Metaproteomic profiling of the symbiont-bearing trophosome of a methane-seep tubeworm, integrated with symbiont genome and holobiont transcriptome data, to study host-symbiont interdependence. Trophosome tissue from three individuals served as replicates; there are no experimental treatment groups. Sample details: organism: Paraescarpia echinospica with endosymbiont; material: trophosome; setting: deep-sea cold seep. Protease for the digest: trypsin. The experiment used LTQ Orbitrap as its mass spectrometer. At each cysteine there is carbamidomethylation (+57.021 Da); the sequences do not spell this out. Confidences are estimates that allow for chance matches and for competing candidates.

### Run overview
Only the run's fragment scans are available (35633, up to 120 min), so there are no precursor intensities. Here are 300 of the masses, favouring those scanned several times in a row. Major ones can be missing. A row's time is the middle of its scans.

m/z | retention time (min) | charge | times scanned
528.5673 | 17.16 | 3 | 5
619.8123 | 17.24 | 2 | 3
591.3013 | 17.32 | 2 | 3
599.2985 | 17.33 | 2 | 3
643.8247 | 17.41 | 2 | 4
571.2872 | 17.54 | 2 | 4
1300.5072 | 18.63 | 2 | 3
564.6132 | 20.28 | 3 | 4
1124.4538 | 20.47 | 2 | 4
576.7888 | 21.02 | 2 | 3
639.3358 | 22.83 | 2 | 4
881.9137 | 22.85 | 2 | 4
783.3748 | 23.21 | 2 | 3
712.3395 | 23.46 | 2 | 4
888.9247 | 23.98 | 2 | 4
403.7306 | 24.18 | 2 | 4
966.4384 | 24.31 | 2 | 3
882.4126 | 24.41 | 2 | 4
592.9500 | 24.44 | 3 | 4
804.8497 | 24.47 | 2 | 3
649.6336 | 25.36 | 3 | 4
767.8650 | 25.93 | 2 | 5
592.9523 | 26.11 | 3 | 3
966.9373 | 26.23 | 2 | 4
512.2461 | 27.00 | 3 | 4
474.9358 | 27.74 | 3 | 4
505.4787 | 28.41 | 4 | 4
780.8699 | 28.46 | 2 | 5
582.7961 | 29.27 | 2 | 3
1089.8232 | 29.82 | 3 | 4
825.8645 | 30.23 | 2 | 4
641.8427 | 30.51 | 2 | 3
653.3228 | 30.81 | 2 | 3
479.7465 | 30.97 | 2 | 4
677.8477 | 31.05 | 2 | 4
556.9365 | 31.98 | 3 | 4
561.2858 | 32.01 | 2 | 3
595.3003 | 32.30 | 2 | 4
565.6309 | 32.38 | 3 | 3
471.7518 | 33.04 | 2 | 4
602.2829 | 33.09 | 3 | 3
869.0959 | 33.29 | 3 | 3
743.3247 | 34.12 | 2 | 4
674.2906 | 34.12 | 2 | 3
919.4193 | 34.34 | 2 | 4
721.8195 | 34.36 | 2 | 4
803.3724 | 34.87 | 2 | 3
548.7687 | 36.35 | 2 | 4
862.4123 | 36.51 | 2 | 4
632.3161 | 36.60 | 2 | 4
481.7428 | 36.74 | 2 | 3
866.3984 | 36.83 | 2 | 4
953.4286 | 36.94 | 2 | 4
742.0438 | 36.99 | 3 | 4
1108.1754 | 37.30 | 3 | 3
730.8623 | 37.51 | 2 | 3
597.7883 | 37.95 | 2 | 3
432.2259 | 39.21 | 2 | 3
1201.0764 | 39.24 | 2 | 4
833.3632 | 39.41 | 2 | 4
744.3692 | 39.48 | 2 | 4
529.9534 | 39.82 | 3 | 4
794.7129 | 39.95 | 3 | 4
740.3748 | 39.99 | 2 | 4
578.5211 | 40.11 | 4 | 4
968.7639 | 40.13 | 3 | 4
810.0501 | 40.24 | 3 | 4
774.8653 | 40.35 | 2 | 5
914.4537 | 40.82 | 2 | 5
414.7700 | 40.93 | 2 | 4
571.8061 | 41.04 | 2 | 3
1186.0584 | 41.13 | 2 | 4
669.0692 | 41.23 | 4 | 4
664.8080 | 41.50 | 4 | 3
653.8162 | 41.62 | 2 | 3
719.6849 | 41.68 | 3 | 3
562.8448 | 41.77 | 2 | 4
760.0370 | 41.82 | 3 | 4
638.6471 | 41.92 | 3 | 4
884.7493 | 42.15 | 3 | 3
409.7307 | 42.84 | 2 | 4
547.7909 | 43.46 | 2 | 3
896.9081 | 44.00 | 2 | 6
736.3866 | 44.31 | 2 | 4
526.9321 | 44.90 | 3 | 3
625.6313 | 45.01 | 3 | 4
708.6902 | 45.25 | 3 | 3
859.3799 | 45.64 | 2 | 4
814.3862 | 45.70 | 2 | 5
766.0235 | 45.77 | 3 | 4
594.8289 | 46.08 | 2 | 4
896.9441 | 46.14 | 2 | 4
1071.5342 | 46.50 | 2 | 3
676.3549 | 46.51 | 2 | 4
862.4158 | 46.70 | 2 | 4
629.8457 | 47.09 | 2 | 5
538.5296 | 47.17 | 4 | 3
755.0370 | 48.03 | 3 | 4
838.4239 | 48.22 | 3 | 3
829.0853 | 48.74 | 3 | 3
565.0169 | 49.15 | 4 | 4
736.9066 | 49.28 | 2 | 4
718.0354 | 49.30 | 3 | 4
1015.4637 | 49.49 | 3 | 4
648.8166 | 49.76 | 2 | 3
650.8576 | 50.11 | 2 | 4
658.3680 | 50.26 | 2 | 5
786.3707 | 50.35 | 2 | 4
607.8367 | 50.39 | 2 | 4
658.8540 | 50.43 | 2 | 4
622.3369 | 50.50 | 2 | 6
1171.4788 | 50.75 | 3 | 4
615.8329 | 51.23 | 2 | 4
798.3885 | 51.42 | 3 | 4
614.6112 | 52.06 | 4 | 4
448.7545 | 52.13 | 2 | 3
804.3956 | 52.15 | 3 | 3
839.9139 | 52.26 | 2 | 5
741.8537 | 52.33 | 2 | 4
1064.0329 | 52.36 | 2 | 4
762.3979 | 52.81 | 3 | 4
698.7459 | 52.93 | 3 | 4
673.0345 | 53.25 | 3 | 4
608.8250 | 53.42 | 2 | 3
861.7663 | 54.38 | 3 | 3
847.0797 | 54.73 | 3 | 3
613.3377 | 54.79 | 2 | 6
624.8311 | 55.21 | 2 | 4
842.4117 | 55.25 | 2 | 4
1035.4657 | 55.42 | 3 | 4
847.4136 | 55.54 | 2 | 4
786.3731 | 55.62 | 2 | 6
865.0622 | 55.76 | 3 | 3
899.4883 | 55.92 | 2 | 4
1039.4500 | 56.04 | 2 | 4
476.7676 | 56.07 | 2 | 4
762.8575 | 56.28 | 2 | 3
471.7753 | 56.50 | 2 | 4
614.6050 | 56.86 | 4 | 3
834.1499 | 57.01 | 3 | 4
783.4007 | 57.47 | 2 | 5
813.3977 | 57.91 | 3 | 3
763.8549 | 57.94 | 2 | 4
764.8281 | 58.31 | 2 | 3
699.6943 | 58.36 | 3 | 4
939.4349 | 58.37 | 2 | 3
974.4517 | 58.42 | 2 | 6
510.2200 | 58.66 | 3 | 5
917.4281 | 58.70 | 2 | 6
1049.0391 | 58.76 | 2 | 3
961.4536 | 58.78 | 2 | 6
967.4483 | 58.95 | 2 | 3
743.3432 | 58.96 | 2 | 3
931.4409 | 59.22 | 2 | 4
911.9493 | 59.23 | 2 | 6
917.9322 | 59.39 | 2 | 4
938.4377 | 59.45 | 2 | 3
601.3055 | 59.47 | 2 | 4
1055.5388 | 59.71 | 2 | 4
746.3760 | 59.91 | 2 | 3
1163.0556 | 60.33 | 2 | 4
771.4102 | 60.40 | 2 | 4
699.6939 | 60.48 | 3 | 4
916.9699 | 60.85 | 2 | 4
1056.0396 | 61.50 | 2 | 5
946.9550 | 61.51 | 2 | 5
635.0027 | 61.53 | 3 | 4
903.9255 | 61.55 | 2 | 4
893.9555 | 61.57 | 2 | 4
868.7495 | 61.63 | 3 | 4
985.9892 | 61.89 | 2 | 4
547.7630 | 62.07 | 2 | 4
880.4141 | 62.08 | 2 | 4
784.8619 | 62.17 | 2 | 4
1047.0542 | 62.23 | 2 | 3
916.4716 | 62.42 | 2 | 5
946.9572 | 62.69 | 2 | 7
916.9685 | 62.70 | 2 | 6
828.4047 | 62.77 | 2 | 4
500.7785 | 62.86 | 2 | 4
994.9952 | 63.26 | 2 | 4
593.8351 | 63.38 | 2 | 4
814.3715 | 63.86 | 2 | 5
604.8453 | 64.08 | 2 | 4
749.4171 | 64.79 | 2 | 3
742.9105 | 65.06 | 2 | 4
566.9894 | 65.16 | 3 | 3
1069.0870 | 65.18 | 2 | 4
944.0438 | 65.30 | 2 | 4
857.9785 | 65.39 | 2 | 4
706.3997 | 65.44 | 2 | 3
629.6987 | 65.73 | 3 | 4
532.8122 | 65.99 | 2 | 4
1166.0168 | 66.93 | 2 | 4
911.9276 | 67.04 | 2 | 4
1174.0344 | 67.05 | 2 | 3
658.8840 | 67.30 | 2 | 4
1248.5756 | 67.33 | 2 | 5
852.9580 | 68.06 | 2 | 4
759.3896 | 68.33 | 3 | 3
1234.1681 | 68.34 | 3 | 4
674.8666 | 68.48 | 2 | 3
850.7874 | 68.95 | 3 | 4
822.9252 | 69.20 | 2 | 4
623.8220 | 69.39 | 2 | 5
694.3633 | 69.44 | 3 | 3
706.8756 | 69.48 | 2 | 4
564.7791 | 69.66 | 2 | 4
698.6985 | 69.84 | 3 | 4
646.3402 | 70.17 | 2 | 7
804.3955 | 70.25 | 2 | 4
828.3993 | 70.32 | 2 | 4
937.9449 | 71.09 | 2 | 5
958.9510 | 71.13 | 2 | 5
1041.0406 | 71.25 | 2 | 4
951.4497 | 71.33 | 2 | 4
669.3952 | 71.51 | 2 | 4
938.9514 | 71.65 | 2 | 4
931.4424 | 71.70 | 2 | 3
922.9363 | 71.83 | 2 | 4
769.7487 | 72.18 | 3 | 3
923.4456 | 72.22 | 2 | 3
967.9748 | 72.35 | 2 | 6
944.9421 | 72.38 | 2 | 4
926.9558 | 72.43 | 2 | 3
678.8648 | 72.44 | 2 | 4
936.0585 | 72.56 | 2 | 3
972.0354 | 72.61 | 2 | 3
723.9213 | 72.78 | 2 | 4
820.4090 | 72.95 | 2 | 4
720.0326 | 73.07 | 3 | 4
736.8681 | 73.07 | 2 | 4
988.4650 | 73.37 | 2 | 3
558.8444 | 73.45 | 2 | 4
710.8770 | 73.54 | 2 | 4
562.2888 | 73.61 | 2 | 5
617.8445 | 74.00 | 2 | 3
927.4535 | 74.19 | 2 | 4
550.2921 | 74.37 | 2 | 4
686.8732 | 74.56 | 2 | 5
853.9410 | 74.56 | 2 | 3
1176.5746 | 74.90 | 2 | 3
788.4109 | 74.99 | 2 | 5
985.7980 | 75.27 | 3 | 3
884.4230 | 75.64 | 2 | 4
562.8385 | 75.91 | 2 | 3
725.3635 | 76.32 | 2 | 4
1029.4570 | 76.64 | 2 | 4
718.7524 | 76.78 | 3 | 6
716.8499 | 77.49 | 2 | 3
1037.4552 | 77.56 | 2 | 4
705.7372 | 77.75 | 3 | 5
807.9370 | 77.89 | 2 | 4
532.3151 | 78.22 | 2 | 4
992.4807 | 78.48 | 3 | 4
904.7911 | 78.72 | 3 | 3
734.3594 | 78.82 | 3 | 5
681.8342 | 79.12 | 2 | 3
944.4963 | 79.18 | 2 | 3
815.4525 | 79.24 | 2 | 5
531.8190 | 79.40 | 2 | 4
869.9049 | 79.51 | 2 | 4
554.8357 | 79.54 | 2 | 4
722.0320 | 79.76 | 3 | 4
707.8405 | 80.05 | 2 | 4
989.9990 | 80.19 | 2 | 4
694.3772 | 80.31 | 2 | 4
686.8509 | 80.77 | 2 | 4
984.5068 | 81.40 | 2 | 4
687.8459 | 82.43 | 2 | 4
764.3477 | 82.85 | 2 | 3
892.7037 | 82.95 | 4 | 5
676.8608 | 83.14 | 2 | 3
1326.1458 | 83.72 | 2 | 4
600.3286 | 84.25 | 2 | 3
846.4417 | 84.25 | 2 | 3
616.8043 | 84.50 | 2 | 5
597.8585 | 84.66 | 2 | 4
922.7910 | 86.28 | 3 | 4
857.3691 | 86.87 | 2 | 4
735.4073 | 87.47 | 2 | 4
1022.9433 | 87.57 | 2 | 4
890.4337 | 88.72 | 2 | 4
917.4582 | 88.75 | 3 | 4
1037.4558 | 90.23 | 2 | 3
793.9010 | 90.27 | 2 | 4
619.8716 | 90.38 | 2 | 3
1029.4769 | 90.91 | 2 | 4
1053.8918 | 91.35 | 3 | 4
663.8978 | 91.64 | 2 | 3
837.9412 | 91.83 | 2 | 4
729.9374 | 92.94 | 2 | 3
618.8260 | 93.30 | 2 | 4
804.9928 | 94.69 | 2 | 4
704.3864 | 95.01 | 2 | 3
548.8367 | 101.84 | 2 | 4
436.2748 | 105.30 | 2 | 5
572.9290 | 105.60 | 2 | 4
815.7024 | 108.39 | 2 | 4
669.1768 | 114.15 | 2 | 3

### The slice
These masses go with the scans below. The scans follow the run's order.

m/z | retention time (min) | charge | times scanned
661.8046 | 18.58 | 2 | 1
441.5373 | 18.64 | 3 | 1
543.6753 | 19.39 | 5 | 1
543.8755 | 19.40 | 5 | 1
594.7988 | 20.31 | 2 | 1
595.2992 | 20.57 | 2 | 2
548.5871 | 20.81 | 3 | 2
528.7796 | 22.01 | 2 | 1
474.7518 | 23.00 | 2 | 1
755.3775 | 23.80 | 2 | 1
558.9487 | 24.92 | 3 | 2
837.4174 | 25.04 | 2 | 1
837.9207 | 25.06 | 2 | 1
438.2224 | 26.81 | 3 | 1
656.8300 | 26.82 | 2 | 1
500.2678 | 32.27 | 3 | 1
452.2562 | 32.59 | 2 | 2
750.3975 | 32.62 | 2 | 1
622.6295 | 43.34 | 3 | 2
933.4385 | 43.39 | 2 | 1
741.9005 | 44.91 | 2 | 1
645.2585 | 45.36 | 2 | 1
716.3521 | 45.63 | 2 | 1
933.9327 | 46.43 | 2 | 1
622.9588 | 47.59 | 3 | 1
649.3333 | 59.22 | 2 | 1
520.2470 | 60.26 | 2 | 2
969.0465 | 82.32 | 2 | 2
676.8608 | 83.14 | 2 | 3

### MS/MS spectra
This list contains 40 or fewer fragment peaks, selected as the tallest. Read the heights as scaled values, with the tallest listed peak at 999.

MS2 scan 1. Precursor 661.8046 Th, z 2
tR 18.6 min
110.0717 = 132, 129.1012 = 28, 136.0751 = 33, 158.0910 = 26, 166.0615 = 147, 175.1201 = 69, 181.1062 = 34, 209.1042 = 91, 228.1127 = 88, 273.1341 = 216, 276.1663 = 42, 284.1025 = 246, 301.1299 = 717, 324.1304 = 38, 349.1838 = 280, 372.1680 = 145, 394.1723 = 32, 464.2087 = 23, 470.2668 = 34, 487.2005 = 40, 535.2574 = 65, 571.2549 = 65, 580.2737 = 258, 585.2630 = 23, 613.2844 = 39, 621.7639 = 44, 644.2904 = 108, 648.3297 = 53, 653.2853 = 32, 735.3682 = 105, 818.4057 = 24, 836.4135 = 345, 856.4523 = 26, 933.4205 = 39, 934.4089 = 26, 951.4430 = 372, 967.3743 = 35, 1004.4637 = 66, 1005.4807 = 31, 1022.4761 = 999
Ranked matches:
1. YHADTSIADSSR, 99%
Interpreted peaks: y10 1022.4761, b2 301.1299, y9 951.4430, y8 836.4135, y3 349.1838, y11^2+ 580.2737, a2 273.1341, b3 372.1680, immonium H 110.0717, y7 735.3682, internal HA 209.1042, y1 175.1201, y10-H2O 1004.4637, y5 535.2574, y6 648.3297, b4 487.2005, y9-H2O 933.4205, internal HAD 324.1304, immonium Y 136.0751, prec-NH3^2+ 653.2853, y1-NH3 158.0910, y9-NH3 934.4089, y8-H2O 818.4057, y4 464.2087

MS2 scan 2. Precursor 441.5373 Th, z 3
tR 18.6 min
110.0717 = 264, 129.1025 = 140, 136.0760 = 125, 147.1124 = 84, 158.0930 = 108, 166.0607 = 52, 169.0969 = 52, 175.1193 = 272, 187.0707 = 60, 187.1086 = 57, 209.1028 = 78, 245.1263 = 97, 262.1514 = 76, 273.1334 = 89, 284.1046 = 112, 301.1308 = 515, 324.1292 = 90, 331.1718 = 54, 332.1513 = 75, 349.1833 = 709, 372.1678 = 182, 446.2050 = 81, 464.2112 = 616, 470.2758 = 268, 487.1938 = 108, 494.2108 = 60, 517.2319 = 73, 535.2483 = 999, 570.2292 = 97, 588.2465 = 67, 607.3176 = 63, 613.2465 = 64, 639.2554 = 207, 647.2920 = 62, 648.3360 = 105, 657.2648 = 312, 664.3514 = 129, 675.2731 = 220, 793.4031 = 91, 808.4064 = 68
Same neutral mass as scan 1, at another charge and at about the same time. The peaks in common include that scan's b2, b3, b4, y1, y3, y4, y5 and y6.
Ranked matches:
1. YHADTSIADSSR, 99%
Interpreted peaks: y5 535.2483, y3 349.1833, y4 464.2112, b2 301.1308, b6-H2O 657.2648, y1 175.1193, immonium H 110.0717, b6 675.2731, b3 372.1678, immonium Y 136.0760, b4 487.1938, y1-NH3 158.0930, y6 648.3360, y2-NH3 245.1263, b5-H2O 570.2292, internal HAD 324.1292, a2 273.1334, y4-H2O 446.2050, internal HA 209.1028, y2 262.1514, y5-H2O 517.2319, b5 588.2465, internal AD 187.0707, y3-H2O 331.1718

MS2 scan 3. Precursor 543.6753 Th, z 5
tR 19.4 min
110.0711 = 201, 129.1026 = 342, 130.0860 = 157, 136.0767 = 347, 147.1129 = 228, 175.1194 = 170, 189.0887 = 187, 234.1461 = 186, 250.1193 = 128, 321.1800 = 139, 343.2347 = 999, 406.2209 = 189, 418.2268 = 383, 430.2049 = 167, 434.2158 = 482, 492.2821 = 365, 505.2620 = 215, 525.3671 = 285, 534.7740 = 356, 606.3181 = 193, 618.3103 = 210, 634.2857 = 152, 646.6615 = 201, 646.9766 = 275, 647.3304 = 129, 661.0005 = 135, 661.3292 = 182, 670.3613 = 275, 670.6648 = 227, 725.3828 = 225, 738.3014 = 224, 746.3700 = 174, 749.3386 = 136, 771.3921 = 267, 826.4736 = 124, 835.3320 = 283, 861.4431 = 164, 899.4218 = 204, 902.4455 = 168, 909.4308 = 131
Ranked matches:
1. RNYPSQYLHYHRAGHGAVTSPSSK via the M+1 peak, 90%
Interpreted peaks: b3 434.2158, y4 418.2268, b2^2+ 136.0767, y1-H2O 129.1026, y1 147.1129, y5 505.2620, b5 618.3103, b16^3+ 646.6615, immonium H 110.0711, y6 606.3181, a3 406.2209, y2 234.1461, b6 746.3700, y1-NH3 130.0860, y3 321.1800, b7 909.4308

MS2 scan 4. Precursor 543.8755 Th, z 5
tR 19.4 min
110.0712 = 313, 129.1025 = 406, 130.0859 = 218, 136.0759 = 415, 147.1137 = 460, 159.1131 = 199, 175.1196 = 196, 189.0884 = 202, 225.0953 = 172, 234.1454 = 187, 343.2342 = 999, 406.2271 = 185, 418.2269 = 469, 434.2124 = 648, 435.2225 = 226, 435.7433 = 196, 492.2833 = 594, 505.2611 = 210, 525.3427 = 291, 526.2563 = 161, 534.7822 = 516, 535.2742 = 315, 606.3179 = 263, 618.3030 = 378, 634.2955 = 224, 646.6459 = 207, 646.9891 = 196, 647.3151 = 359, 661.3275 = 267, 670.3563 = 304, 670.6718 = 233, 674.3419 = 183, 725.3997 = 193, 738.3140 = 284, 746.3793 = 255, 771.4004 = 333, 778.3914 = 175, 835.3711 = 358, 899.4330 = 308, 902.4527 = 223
Ranked matches:
1. RNYPSQYLHYHRAGHGAVTSPSSK via the M+2 peak, 90%
Interpreted peaks: b3 434.2124, y4 418.2269, y1 147.1137, immonium Y 136.0759, y1-H2O 129.1025, b5 618.3030, immonium H 110.0712, y6 606.3179, y1-NH3 130.0859, y5 505.2611, b16^3+ 646.6459, y2 234.1454, a3 406.2271

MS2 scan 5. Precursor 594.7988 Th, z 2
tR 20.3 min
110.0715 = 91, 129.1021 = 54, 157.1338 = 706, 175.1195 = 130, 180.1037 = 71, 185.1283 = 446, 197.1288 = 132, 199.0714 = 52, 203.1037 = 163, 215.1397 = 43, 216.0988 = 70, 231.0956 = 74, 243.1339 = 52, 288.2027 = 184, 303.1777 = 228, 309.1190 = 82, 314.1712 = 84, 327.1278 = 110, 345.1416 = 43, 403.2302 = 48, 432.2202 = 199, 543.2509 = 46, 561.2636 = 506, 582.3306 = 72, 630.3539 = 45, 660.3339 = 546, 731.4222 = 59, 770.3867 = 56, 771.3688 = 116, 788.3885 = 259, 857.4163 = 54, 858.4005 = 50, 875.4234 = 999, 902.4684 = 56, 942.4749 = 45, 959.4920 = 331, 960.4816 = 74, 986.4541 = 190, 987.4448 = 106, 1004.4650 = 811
Ranked matches:
1. ALESQVEEQR, 99%
Interpreted peaks: y7 875.4234, y8 1004.4650, a2 157.1338, y5 660.3339, y4 561.2636, b2 185.1283, y6 788.3885, y2 303.1777, y3 432.2202, y8-H2O 986.4541, y1 175.1195, y6-NH3 771.3688, internal ESQ-H2O 327.1278, y8-NH3 987.4448, b3 314.1712, internal SQ 216.0988, y6-H2O 770.3867, y7-H2O 857.4163, internal LE 243.1339, y7-NH3 858.4005, y4-H2O 543.2509, internal LE-CO 215.1397, internal ESQ 345.1416

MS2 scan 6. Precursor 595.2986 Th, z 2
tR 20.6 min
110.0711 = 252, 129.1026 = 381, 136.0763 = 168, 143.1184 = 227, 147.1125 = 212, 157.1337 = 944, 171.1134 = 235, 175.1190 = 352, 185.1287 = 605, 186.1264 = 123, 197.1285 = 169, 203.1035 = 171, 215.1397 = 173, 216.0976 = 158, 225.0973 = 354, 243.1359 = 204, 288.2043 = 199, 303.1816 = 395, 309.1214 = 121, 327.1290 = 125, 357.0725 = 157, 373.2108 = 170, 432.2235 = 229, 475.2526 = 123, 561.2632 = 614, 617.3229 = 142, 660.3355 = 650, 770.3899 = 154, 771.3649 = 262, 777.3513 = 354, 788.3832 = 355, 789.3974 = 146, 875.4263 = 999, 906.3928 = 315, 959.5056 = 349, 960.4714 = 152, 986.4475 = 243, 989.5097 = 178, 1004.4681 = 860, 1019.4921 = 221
Ranked matches:
1. ALESQVEEQR via the M+1 peak, 99%
Interpreted peaks: y7 875.4263, a2 157.1337, y8 1004.4681, y5 660.3355, y4 561.2632, b2 185.1287, y2 303.1816, y6 788.3832, y1 175.1190, y6-NH3 771.3649, y8-H2O 986.4475, y3 432.2235, internal LE 243.1359, internal LE-CO 215.1397, internal SQ 216.0976, y6-H2O 770.3899

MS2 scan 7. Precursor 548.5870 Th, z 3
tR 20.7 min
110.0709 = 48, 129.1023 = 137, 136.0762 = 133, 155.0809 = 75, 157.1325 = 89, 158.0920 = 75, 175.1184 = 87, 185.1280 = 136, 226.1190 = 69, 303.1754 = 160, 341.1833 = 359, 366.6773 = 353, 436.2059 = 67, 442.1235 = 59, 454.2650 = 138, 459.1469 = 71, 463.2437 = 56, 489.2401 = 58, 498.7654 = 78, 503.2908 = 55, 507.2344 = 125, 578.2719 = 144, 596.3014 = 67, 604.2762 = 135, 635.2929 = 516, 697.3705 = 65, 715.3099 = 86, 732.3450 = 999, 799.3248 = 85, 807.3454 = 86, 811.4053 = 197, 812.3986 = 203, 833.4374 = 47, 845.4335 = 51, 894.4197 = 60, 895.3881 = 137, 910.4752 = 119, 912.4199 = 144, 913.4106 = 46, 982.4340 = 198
Ranked matches:
1. GGDNDPDKIPGAACTR, 99%
Interpreted peaks: y7 732.3450, y6 635.2929, internal PDK 341.1833, y7^2+ 366.6773, y5 578.2719, internal PDKI 454.2650, b9-NH3 895.3881, y4 507.2344, y1 175.1184, b8 799.3248, internal PG 155.0809, y1-NH3 158.0920, b5 459.1469, internal PGA 226.1190, b5-NH3 442.1235, y8 845.4335

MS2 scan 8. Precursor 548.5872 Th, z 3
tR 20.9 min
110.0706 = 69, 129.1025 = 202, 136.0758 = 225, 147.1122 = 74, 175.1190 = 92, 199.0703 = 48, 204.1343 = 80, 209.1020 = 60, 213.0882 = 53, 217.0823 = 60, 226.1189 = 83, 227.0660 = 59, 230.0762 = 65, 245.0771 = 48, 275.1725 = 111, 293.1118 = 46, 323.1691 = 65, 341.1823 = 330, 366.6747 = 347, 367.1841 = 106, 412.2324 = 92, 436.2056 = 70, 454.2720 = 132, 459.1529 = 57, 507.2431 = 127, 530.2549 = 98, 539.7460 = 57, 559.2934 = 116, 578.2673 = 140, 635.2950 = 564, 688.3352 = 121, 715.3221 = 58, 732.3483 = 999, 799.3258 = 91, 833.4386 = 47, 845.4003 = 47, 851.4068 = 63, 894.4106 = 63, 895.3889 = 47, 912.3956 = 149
The same precursor as scan 7 and at about the same time. Shared peaks include scan 7's b5, b8, y1, y4, y5, y6, y7 and y7^2+.
Ranked matches:
1. GGDNDPDKIPGAACTR, 99%
Interpreted peaks: y7 732.3483, y6 635.2950, y7^2+ 366.6747, internal PDK 341.1823, b9 912.3956, y5 578.2673, y4 507.2431, y1 175.1190, b8 799.3258, internal PGA 226.1189, y3 436.2056, b3 230.0762, b9-H2O 894.4106, y7-NH3 715.3221, b5 459.1529, internal DP 213.0882, b9-NH3 895.3889

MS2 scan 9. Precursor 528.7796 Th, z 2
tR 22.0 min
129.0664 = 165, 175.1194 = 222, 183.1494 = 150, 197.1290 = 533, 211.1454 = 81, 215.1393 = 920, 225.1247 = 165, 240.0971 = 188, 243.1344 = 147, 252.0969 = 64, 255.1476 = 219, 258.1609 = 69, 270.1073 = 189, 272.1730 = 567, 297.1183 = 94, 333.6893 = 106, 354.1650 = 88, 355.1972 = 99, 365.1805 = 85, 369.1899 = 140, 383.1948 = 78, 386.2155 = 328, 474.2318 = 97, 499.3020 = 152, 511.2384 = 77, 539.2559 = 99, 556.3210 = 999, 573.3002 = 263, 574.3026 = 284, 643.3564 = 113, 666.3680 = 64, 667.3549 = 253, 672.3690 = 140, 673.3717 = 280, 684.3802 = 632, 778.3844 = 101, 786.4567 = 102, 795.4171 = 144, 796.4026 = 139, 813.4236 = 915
Ranked matches:
1. EIEQGLNPR via the M+1 peak, 99%
Interpreted peaks: y5 556.3210, a2 215.1393, y7 813.4236, y6 684.3802, y2 272.1730, y3 386.2155, y6-NH3 667.3549, y1 175.1194, y2-NH3 255.1476, b2-H2O 225.1247, y4 499.3020, b2 243.1344, y7-H2O 795.4171, y3-NH3 369.1899, y7-NH3 796.4026, b3-H2O 354.1650

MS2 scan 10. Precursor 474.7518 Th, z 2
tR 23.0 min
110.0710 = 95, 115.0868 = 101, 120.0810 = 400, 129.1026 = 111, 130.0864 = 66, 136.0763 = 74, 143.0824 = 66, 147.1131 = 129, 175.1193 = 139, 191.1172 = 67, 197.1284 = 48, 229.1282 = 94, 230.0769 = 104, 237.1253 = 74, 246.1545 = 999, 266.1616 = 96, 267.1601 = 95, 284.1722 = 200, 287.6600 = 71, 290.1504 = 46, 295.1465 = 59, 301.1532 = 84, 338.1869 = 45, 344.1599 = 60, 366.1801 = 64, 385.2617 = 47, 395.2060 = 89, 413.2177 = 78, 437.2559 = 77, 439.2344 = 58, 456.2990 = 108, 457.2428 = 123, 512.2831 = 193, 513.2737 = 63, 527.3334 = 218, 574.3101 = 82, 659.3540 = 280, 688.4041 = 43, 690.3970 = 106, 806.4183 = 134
Ranked matches:
1. AAFFVEHK, 99%
Interpreted peaks: immonium F 120.0810, y5 659.3540, y2 284.1722, y4 512.2831, y6 806.4183, y1 147.1131, y1-H2O 129.1026, a2 115.0868, y2-H2O 266.1616, immonium H 110.0710, y3-H2O 395.2060, y3 413.2177, b2 143.0824, y1-NH3 130.0864, internal AFF 366.1801, y7^2+ 439.2344, b3 290.1504

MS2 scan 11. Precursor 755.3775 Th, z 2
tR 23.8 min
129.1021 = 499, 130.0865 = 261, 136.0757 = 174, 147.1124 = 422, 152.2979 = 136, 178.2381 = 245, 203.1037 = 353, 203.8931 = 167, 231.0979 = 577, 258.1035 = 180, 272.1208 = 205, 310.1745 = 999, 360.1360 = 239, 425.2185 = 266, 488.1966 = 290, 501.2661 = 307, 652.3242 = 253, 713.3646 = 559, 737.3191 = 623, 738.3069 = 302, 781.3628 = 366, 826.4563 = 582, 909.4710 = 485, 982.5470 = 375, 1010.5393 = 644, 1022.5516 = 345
Ranked matches:
1. TEEQLKEAGVDYK, 99%
Interpreted peaks: y2 310.1745, b2 231.0979, y1-H2O 129.1021, y8 909.4710, y1 147.1124, y7 781.3628, a2 203.1037, y9 1022.5516, b4 488.1966, y1-NH3 130.0865, y6 652.3242, b3 360.1360, internal GVD 272.1208, immonium Y 136.0757

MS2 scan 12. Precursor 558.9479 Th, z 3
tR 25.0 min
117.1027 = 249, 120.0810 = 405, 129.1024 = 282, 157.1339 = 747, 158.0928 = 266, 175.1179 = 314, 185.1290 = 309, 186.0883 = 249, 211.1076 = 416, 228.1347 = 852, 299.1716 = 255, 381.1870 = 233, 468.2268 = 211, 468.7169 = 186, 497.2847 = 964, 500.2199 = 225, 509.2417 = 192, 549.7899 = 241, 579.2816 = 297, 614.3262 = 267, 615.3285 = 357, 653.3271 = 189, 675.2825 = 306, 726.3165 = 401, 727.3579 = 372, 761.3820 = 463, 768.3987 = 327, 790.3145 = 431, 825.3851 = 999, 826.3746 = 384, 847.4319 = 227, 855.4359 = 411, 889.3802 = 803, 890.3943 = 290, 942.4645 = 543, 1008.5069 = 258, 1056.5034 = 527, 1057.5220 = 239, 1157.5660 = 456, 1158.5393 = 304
Ranked matches:
1. ALNAFTNSSTNSYKR via the M+1 peak, 99%
Interpreted peaks: a2 157.1339, y8 942.4645, y9 1056.5034, y10 1157.5660, y7 855.4359, immonium F 120.0810, y6 768.3987, y1 175.1179, b2 185.1290, y10^2+ 579.2816, y1-NH3 158.0928, b3 299.1716

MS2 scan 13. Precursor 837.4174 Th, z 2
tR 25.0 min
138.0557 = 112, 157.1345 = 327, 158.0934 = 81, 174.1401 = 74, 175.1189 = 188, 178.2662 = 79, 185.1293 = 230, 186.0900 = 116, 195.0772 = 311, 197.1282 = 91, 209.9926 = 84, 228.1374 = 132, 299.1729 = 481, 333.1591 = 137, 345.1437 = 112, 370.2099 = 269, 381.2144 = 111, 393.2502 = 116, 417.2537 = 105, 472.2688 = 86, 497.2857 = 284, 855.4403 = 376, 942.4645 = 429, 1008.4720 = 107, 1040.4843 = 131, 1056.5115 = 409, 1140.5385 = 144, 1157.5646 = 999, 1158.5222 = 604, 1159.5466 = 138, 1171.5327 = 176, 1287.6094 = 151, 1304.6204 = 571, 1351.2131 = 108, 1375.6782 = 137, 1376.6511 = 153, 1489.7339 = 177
Ranked matches:
1. ALNAFTNSSTNSYKR, 99%
Interpreted peaks: y10 1157.5646, y11 1304.6204, b3 299.1729, y8 942.4645, y9 1056.5115, y7 855.4403, a2 157.1345, b4 370.2099, b2 185.1293, y1 175.1189, y11-NH3 1287.6094, y10-NH3 1140.5385, internal NAF 333.1591, y12 1375.6782, internal LN 228.1374, internal NA 186.0900, y1-NH3 158.0934

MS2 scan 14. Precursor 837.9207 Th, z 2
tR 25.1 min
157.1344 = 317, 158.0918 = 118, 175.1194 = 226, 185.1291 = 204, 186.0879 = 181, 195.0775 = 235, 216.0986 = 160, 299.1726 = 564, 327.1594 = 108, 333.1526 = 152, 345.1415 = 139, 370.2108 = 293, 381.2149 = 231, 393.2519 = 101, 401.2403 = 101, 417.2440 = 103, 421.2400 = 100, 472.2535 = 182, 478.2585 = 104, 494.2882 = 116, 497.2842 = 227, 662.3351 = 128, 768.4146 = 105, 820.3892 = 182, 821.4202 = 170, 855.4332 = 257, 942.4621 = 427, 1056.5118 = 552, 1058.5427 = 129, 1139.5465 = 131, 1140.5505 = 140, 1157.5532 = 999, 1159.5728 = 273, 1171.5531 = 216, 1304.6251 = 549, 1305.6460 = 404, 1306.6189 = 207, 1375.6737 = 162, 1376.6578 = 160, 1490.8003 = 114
Ranked matches:
1. ALNAFTNSSTNSYKR via the M+1 peak, 99%
Interpreted peaks: y10 1157.5532, b3 299.1726, y9 1056.5118, y11 1304.6251, y8 942.4621, a2 157.1344, b4 370.2108, y7 855.4332, y1 175.1194, b2 185.1291, internal NA 186.0879, y12 1375.6737, internal TN 216.0986, y10-H2O iso1 1140.5505, y10-H2O 1139.5465, y1-NH3 158.0918

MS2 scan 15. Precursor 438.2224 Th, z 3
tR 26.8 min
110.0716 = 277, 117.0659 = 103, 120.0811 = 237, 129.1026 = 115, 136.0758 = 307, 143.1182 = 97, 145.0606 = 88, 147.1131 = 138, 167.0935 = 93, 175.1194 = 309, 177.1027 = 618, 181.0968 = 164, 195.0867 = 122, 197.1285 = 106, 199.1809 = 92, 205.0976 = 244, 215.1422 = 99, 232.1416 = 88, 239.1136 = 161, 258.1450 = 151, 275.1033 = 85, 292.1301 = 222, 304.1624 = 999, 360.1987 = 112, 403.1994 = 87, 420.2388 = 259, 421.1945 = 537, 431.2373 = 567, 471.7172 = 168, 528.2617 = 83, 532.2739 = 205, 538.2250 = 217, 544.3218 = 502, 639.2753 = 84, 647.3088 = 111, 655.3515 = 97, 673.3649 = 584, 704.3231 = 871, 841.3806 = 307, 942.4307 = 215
Ranked matches:
1. SGLLTHGDLDER, 99%
Interpreted peaks: y2 304.1624, y6 704.3231, y7^2+ 421.1945, y1 175.1194, y7 841.3806, immonium H 110.0716, y8 942.4307, y4 532.2739, y8^2+ 471.7172, internal TH 239.1136, b3 258.1450, internal HG 195.0867, a2 117.0659, internal HG-CO 167.0935, b2 145.0606, y9^2+ 528.2617

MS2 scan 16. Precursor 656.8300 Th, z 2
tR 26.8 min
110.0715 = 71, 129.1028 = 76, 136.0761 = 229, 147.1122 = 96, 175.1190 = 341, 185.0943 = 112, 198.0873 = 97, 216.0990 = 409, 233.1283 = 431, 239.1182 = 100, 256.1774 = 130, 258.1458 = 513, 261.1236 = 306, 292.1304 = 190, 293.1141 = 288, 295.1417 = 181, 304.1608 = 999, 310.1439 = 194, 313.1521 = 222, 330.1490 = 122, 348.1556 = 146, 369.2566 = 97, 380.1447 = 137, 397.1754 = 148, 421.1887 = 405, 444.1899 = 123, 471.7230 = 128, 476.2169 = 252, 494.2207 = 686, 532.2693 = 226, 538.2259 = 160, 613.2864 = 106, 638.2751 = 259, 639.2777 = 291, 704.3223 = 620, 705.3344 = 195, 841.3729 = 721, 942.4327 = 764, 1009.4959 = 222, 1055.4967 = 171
The same neutral mass as scan 15, in a different charge state and at about the same time. The peaks in common include that scan's y1, y2, y4, y6, y7, y7^2+, y8 and y8^2+.
Ranked matches:
1. SGLLTHGDLDER, 99%
Interpreted peaks: y2 304.1608, y8 942.4327, y7 841.3729, y6 704.3223, b3 258.1458, y7^2+ 421.1887, y1 175.1190, y4 532.2693, b10 1009.4959, y9 1055.4967, y8^2+ 471.7230, immonium H 110.0715

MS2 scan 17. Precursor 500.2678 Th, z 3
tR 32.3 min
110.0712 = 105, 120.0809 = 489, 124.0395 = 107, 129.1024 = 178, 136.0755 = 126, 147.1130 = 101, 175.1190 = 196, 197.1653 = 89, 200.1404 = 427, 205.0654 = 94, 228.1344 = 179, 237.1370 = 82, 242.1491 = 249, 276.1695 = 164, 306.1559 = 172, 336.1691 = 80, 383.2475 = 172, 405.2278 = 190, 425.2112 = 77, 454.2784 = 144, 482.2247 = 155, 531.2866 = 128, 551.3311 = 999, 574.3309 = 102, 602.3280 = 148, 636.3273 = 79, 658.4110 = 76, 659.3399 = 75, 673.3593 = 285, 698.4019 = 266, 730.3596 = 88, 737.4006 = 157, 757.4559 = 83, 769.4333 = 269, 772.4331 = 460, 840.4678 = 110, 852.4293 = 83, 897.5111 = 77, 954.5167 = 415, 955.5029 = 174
Ranked matches:
1. AGIVGM(+15.99)GGAAFPAHVK, 99%
Interpreted peaks: y5 551.3311, immonium F 120.0809, y10 954.5167, y7 769.4333, y6 698.4019, b3 242.1491, internal PAHV 405.2278, y1-H2O 129.1024, y3 383.2475, internal PAH 306.1559, y5^2+ 276.1695, b10-CH4SO 737.4006, y4 454.2784, y8 840.4678, immonium H 110.0712, y1 147.1130, internal GM(+15.99) 205.0654, b9 730.3596, internal HV 237.1370, y9 897.5111

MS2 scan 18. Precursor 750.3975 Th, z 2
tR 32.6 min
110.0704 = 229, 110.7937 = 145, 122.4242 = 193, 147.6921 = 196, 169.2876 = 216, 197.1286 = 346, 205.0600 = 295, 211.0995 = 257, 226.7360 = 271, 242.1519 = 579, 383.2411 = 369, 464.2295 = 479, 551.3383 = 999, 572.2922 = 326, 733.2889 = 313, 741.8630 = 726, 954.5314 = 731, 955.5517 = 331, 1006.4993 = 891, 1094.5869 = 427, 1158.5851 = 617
Ranked matches:
1. AGIVGM(+15.99)GGAAFPAHVK via the M+1 peak, 90%
Interpreted peaks: y5 551.3383, y10 954.5314, y12 1158.5851, b3 242.1519, y12-CH4SO 1094.5869, y3 383.2411, immonium H 110.0704

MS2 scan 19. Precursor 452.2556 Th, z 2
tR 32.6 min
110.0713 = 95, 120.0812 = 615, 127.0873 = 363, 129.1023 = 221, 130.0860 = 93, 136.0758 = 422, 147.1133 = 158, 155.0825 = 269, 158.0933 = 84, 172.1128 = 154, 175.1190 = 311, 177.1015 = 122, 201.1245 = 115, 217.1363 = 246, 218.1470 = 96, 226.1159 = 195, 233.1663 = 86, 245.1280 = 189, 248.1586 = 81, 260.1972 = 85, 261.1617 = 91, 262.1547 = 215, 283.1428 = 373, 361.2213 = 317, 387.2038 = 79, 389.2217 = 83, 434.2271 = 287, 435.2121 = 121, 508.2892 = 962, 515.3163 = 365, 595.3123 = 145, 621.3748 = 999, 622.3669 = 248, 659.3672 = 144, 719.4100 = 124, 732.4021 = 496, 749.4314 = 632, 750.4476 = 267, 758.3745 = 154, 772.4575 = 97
Ranked matches:
1. GPQLFVSR, 99%
Interpreted peaks: y5 621.3748, y4 508.2892, y6 749.4314, immonium F 120.0812, y6-NH3 732.4021, b3 283.1428, a2 127.0873, y3 361.2213, y1 175.1190, b2 155.0825, y2 262.1547, y2-NH3 245.1280, internal LF 261.1617, internal LF-CO 233.1663, y1-NH3 158.0933, internal QLF 389.2217

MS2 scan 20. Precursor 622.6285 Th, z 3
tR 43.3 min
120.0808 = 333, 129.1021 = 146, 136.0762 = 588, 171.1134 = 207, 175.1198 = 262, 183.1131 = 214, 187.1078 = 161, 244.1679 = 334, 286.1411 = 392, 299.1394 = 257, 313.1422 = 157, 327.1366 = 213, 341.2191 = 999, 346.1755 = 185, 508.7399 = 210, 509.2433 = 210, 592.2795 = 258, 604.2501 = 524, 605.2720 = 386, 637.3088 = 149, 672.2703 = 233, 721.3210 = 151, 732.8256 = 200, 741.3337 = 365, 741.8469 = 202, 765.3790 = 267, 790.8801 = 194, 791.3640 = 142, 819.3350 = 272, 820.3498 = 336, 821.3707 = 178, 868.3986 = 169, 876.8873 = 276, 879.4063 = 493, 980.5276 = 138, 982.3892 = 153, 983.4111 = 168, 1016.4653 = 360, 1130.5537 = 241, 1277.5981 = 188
Ranked matches:
1. IGDVGFFNHNQQNGYR, 99%
Interpreted peaks: immonium Y 136.0762, y7 879.4063, b3 286.1411, y12^2+ 741.3337, y8 1016.4653, immonium F 120.0808, y15^2+ 876.8873, y6 765.3790, y1 175.1198, y4 509.2433, y8^2+ 508.7399, b2 171.1134, y12-NH3^2+ 732.8256, y13^2+ 790.8801, y10 1277.5981, y15-NH3^2+ 868.3986, y5 637.3088

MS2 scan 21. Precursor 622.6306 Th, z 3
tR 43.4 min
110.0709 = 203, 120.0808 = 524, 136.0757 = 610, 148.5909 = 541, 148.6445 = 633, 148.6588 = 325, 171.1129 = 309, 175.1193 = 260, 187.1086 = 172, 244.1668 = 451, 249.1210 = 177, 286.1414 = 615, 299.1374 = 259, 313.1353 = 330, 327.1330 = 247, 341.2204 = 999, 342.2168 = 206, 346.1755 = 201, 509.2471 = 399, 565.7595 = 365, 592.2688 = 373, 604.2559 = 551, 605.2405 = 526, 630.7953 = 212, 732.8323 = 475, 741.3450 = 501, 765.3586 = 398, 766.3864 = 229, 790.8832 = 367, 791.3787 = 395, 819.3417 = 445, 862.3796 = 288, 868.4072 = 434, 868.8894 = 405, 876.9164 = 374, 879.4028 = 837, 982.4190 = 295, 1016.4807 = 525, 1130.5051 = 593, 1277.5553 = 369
Same precursor as scan 20 and at about the same time. The peaks in common include scan 20's b2, b3, y1, y4, y7, y8, y12^2+ and y13^2+.
Ranked matches:
1. IGDVGFFNHNQQNGYR, 99%
Interpreted peaks: y7 879.4028, b3 286.1414, immonium Y 136.0757, y9 1130.5051, y8 1016.4807, immonium F 120.0808, y12^2+ 741.3450, y12-NH3^2+ 732.8323, y4 509.2471, y6 765.3586, y13^2+ iso1 791.3787, y10 1277.5553, y13^2+ 790.8832, y9^2+ 565.7595, b2 171.1129, y7-NH3 862.3796, y1 175.1193, immonium H 110.0709

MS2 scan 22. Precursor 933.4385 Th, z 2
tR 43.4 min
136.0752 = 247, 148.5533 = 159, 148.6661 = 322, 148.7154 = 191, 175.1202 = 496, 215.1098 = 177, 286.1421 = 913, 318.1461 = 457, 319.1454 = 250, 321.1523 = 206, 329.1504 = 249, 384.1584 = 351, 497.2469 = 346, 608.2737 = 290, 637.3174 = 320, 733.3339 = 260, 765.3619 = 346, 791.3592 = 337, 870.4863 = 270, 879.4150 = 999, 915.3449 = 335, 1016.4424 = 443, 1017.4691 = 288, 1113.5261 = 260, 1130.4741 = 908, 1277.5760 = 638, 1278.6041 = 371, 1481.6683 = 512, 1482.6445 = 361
Same neutral mass as scan 20, in a different charge state and at about the same time. Shared peaks include that scan's b3, y1, y5, y6, y7 and y10.
Ranked matches:
1. IGDVGFFNHNQQNGYR, 90%
Interpreted peaks: y7 879.4150, b3 286.1421, y10 1277.5760, y12 1481.6683, y1 175.1202, y6 765.3619, y5 637.3174, internal GDVG 329.1504, immonium Y 136.0752, y2-NH3 321.1523

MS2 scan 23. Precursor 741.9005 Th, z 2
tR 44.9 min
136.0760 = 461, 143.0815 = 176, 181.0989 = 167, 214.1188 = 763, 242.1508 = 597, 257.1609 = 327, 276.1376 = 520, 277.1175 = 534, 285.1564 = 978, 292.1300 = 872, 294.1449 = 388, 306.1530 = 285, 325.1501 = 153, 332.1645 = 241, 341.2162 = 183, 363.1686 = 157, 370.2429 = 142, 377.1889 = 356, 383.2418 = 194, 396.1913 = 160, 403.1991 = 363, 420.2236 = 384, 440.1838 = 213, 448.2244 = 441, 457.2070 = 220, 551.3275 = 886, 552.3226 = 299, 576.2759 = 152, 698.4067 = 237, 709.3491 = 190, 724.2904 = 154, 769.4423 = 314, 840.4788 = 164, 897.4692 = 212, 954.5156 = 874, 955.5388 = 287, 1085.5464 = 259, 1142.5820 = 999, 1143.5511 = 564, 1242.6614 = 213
Compared with scan 17, the neutral mass is about 16.00 Da lighter. Shared peaks include that scan's b3, y3, y5, y6, y7, y8 and y10.
Ranked matches:
1. AGIVGMGGAAFPAHVK, 99%
Interpreted peaks: y12 1142.5820, y5 551.3275, y10 954.5156, b3 242.1508, y7 769.4423, y11 1085.5464, y6 698.4067, y3 383.2418, b4 341.2162, y8 840.4788

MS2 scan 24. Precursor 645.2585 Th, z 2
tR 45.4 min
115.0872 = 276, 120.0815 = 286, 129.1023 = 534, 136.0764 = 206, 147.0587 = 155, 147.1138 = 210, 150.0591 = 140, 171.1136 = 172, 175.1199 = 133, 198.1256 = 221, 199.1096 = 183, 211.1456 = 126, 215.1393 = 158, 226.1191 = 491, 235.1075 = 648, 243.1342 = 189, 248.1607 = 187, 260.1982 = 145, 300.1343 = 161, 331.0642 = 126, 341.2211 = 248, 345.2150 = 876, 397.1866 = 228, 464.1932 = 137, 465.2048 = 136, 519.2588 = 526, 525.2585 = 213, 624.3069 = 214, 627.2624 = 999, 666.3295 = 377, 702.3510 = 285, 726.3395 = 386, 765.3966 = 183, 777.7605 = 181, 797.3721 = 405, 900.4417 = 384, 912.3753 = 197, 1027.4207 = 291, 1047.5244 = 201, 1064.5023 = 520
Ranked matches:
1. DFDDAVYCER, 90%
Interpreted peaks: y4 627.2624, a2 235.1075, y6 797.3721, y5 726.3395, y8 1027.4207, immonium F 120.0815, immonium Y 136.0764, y7 912.3753, y3 464.1932, y1 175.1199

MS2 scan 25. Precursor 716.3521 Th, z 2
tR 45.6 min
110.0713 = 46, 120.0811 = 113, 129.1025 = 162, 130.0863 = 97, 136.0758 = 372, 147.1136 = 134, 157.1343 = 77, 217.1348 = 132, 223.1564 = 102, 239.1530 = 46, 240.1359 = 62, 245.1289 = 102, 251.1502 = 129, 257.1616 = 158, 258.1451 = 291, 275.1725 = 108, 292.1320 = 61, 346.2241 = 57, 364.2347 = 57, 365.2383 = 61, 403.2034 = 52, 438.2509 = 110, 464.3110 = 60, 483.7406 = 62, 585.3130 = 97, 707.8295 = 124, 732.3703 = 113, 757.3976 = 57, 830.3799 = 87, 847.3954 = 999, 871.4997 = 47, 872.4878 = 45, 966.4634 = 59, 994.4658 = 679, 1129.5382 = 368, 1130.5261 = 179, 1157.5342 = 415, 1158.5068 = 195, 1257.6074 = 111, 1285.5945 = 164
Ranked matches:
1. AIDRFEDFYQK, 99%
Interpreted peaks: b7 847.3954, b8 994.4658, b9 1157.5342, immonium Y 136.0758, a9 1129.5382, y2-NH3 258.1451, b10 1285.5945, y1-H2O 129.1025, y2-H2O 257.1616, y1 147.1136, prec-NH3^2+ 707.8295, b6 732.3703, immonium F 120.0811, b4-H2O 438.2509, y2 275.1725, y1-NH3 130.0863, y4 585.3130, b7-NH3 830.3799, a2 157.1343, internal YQ 292.1320

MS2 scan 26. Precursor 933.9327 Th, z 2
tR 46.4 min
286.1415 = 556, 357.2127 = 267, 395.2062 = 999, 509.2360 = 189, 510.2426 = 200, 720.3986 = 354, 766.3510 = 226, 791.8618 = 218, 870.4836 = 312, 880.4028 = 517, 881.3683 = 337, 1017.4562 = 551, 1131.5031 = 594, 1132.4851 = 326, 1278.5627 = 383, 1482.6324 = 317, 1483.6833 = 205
Against scan 21, this peptide measures about 0.98 Da heavier. The peaks in common include scan 21's b3. Moved by the same mass: scan 21's y6 to 766.3510, y7 to 880.4028, y8 to 1017.4562, y9 to 1131.5031, y10 to 1278.5627.
Ranked matches:
1. IGDVGFFNHNQQN(+0.98)GYR, 98%
Interpreted peaks: y3 395.2062, y9 1131.5031, b3 286.1415, y8 1017.4562, y7 880.4028, y10 1278.5627, y12 1482.6324, y6 766.3510, y4 510.2426, y8^2+ 509.2360

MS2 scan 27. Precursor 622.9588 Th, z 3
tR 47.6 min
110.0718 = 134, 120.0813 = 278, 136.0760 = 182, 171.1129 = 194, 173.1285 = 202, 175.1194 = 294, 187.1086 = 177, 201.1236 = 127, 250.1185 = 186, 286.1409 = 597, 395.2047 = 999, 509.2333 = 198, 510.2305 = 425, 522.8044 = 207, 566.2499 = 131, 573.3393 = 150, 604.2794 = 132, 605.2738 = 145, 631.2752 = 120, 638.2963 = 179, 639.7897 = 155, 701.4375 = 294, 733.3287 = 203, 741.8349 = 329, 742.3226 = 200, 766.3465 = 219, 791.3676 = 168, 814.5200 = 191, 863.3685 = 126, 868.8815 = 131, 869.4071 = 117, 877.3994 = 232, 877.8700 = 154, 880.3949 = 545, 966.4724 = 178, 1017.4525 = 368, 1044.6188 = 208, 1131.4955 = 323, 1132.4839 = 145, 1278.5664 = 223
The same neutral mass as scan 26, at another charge. The peaks in common include that scan's y3, y4, y6, y7, y8, y8^2+, y9 and y10.
Ranked matches:
1. IGDVGFFNHNQQN(+0.98)GYR, 99%
Interpreted peaks: y3 395.2047, b3 286.1409, y7 880.3949, y4 510.2305, y8 1017.4525, y12^2+ 741.8349, y9 1131.4955, y1 175.1194, immonium F 120.0813, y15^2+ 877.3994, y10 1278.5664, y6 766.3465, y12-NH3^2+ 733.3287, y8^2+ 509.2333, b2 171.1129, immonium Y 136.0760, y5 638.2963, y13^2+ 791.3676, y10^2+ 639.7897, immonium H 110.0718, y9^2+ 566.2499, y15-NH3^2+ 868.8815, y7-NH3 863.3685, y10-NH3^2+ 631.2752

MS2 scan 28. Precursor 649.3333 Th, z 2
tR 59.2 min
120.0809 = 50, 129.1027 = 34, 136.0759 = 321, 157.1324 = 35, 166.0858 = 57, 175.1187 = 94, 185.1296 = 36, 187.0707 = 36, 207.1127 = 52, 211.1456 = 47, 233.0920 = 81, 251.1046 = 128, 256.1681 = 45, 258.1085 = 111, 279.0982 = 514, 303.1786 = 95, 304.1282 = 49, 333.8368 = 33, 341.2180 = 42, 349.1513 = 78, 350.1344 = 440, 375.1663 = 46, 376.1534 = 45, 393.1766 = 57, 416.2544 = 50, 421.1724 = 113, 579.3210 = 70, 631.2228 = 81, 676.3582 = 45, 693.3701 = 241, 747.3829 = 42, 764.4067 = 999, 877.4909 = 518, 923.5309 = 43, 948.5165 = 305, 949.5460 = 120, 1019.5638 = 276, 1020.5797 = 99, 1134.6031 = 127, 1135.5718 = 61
Ranked matches:
1. YDAAIANYLGAR, 99%
Interpreted peaks: y7 764.4067, y8 877.4909, b2 279.0982, b3 350.1344, immonium Y 136.0759, y9 948.5165, y10 1019.5638, y6 693.3701, a2 251.1046, y11 1134.6031, b4 421.1724, internal DAA 258.1085, y3 303.1786, y1 175.1187, internal ANY 349.1513, y5 579.3210, a4 393.1766, internal AAI 256.1681, y7-NH3 747.3829, internal AI 185.1296, internal DA 187.0707, internal AI-CO 157.1324

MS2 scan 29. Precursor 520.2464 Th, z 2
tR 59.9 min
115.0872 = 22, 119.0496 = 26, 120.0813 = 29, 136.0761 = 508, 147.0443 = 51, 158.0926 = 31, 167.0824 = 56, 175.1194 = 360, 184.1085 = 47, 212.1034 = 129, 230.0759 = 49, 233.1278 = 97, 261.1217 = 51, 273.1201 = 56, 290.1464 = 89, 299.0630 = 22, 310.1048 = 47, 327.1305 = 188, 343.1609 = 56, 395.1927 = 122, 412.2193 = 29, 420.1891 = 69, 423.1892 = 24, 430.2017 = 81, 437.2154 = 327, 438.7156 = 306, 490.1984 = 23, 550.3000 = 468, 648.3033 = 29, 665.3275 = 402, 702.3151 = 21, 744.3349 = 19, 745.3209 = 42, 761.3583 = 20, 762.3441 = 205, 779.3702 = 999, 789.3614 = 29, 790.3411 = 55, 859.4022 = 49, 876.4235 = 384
Ranked matches:
1. IM(+15.99)NDVEFR, 70%
Interpreted peaks: y6 779.3702, y4 550.3000, y5 665.3275, y1 175.1194, y6-NH3 762.3441, internal ND 230.0759, y1-NH3 158.0926, immonium F 120.0813, y5-NH3 648.3033, b4 490.1984, y6-H2O 761.3583

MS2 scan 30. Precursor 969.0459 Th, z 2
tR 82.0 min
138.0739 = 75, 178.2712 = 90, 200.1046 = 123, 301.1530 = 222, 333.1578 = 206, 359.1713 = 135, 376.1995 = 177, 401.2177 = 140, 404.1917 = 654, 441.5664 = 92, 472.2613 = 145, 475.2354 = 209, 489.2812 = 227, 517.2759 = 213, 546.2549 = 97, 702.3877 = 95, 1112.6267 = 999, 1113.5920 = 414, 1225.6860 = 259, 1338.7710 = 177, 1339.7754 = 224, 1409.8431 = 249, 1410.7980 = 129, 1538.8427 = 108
Ranked matches:
1. VSNVQAIIPALELANTQR, 90%
Interpreted peaks: y11 1225.6860, y12 iso1 1339.7754, b3 301.1530, y12 1338.7710, y6 702.3877

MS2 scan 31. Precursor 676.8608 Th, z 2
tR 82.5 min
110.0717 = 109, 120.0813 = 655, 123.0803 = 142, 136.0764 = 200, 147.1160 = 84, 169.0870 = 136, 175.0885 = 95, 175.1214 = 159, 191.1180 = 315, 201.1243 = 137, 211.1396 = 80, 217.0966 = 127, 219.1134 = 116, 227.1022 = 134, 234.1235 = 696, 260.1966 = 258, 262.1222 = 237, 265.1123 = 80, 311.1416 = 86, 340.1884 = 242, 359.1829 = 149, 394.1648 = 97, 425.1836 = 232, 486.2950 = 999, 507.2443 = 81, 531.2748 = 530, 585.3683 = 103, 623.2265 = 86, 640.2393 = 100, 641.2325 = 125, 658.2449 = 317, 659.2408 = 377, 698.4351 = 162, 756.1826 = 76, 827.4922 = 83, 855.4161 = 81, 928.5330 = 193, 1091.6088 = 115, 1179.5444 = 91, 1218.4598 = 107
Ranked matches:
1. NFYTELVPELK, 99%
Interpreted peaks: y4 486.2950, a2 234.1235, immonium F 120.0813, y2 260.1966, internal PEL 340.1884, b2 262.1222, b3 425.1836, immonium Y 136.0764, y8 928.5330, y6 698.4351, internal PE 227.1022, y9 1091.6088, y5 585.3683, internal YTE 394.1648, internal FY 311.1416, y1 147.1160, y7 827.4922, internal YTEL 507.2443

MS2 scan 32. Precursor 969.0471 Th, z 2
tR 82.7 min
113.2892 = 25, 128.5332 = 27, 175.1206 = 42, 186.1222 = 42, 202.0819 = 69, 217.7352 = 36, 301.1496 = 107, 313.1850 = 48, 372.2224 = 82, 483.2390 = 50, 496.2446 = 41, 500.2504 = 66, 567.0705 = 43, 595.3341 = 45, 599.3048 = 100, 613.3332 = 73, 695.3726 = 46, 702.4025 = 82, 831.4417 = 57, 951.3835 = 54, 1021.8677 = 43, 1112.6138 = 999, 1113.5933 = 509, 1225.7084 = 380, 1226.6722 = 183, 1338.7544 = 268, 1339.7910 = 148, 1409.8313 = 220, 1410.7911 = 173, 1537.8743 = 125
The same precursor as scan 30. The peaks in common include that scan's b3, y6, y11 and y12.
Ranked matches:
1. VSNVQAIIPALELANTQR, 99%
Interpreted peaks: y10 1112.6138, y11 1225.7084, y12 1338.7544, y13 1409.8313, y14 1537.8743, b3 301.1496, b6 599.3048, y6 702.4025, internal SN 202.0819, y4-H2O 500.2504, y7 831.4417, b7-NH3 695.3726, y1 175.1206

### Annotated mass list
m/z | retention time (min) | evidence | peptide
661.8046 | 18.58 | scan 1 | YHADTSIADSSR
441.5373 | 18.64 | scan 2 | YHADTSIADSSR
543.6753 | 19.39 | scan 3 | RNYPSQYLHYHRAGHGAVTSPSSK via the M+1 peak
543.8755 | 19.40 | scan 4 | RNYPSQYLHYHRAGHGAVTSPSSK via the M+2 peak
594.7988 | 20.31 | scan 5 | ALESQVEEQR
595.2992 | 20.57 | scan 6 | ALESQVEEQR via the M+1 peak
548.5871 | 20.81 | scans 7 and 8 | GGDNDPDKIPGAACTR
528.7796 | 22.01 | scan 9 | EIEQGLNPR via the M+1 peak
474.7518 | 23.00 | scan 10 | AAFFVEHK
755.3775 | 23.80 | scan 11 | TEEQLKEAGVDYK
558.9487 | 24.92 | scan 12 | ALNAFTNSSTNSYKR via the M+1 peak
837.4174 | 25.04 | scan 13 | ALNAFTNSSTNSYKR
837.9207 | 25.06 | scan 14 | ALNAFTNSSTNSYKR via the M+1 peak
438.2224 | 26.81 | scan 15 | SGLLTHGDLDER
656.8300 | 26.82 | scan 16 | SGLLTHGDLDER
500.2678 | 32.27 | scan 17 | AGIVGM(+15.99)GGAAFPAHVK
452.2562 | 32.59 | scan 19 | GPQLFVSR
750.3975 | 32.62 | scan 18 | AGIVGM(+15.99)GGAAFPAHVK via the M+1 peak
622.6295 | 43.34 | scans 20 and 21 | IGDVGFFNHNQQNGYR
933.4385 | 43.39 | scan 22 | IGDVGFFNHNQQNGYR
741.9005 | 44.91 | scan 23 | AGIVGMGGAAFPAHVK
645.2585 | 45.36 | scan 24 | DFDDAVYCER
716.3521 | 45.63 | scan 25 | AIDRFEDFYQK
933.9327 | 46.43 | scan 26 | IGDVGFFNHNQQN(+0.98)GYR
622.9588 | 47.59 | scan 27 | IGDVGFFNHNQQN(+0.98)GYR
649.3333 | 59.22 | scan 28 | YDAAIANYLGAR
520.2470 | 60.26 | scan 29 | IM(+15.99)NDVEFR (uncertain)
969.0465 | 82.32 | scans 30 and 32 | VSNVQAIIPALELANTQR
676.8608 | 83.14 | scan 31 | NFYTELVPELK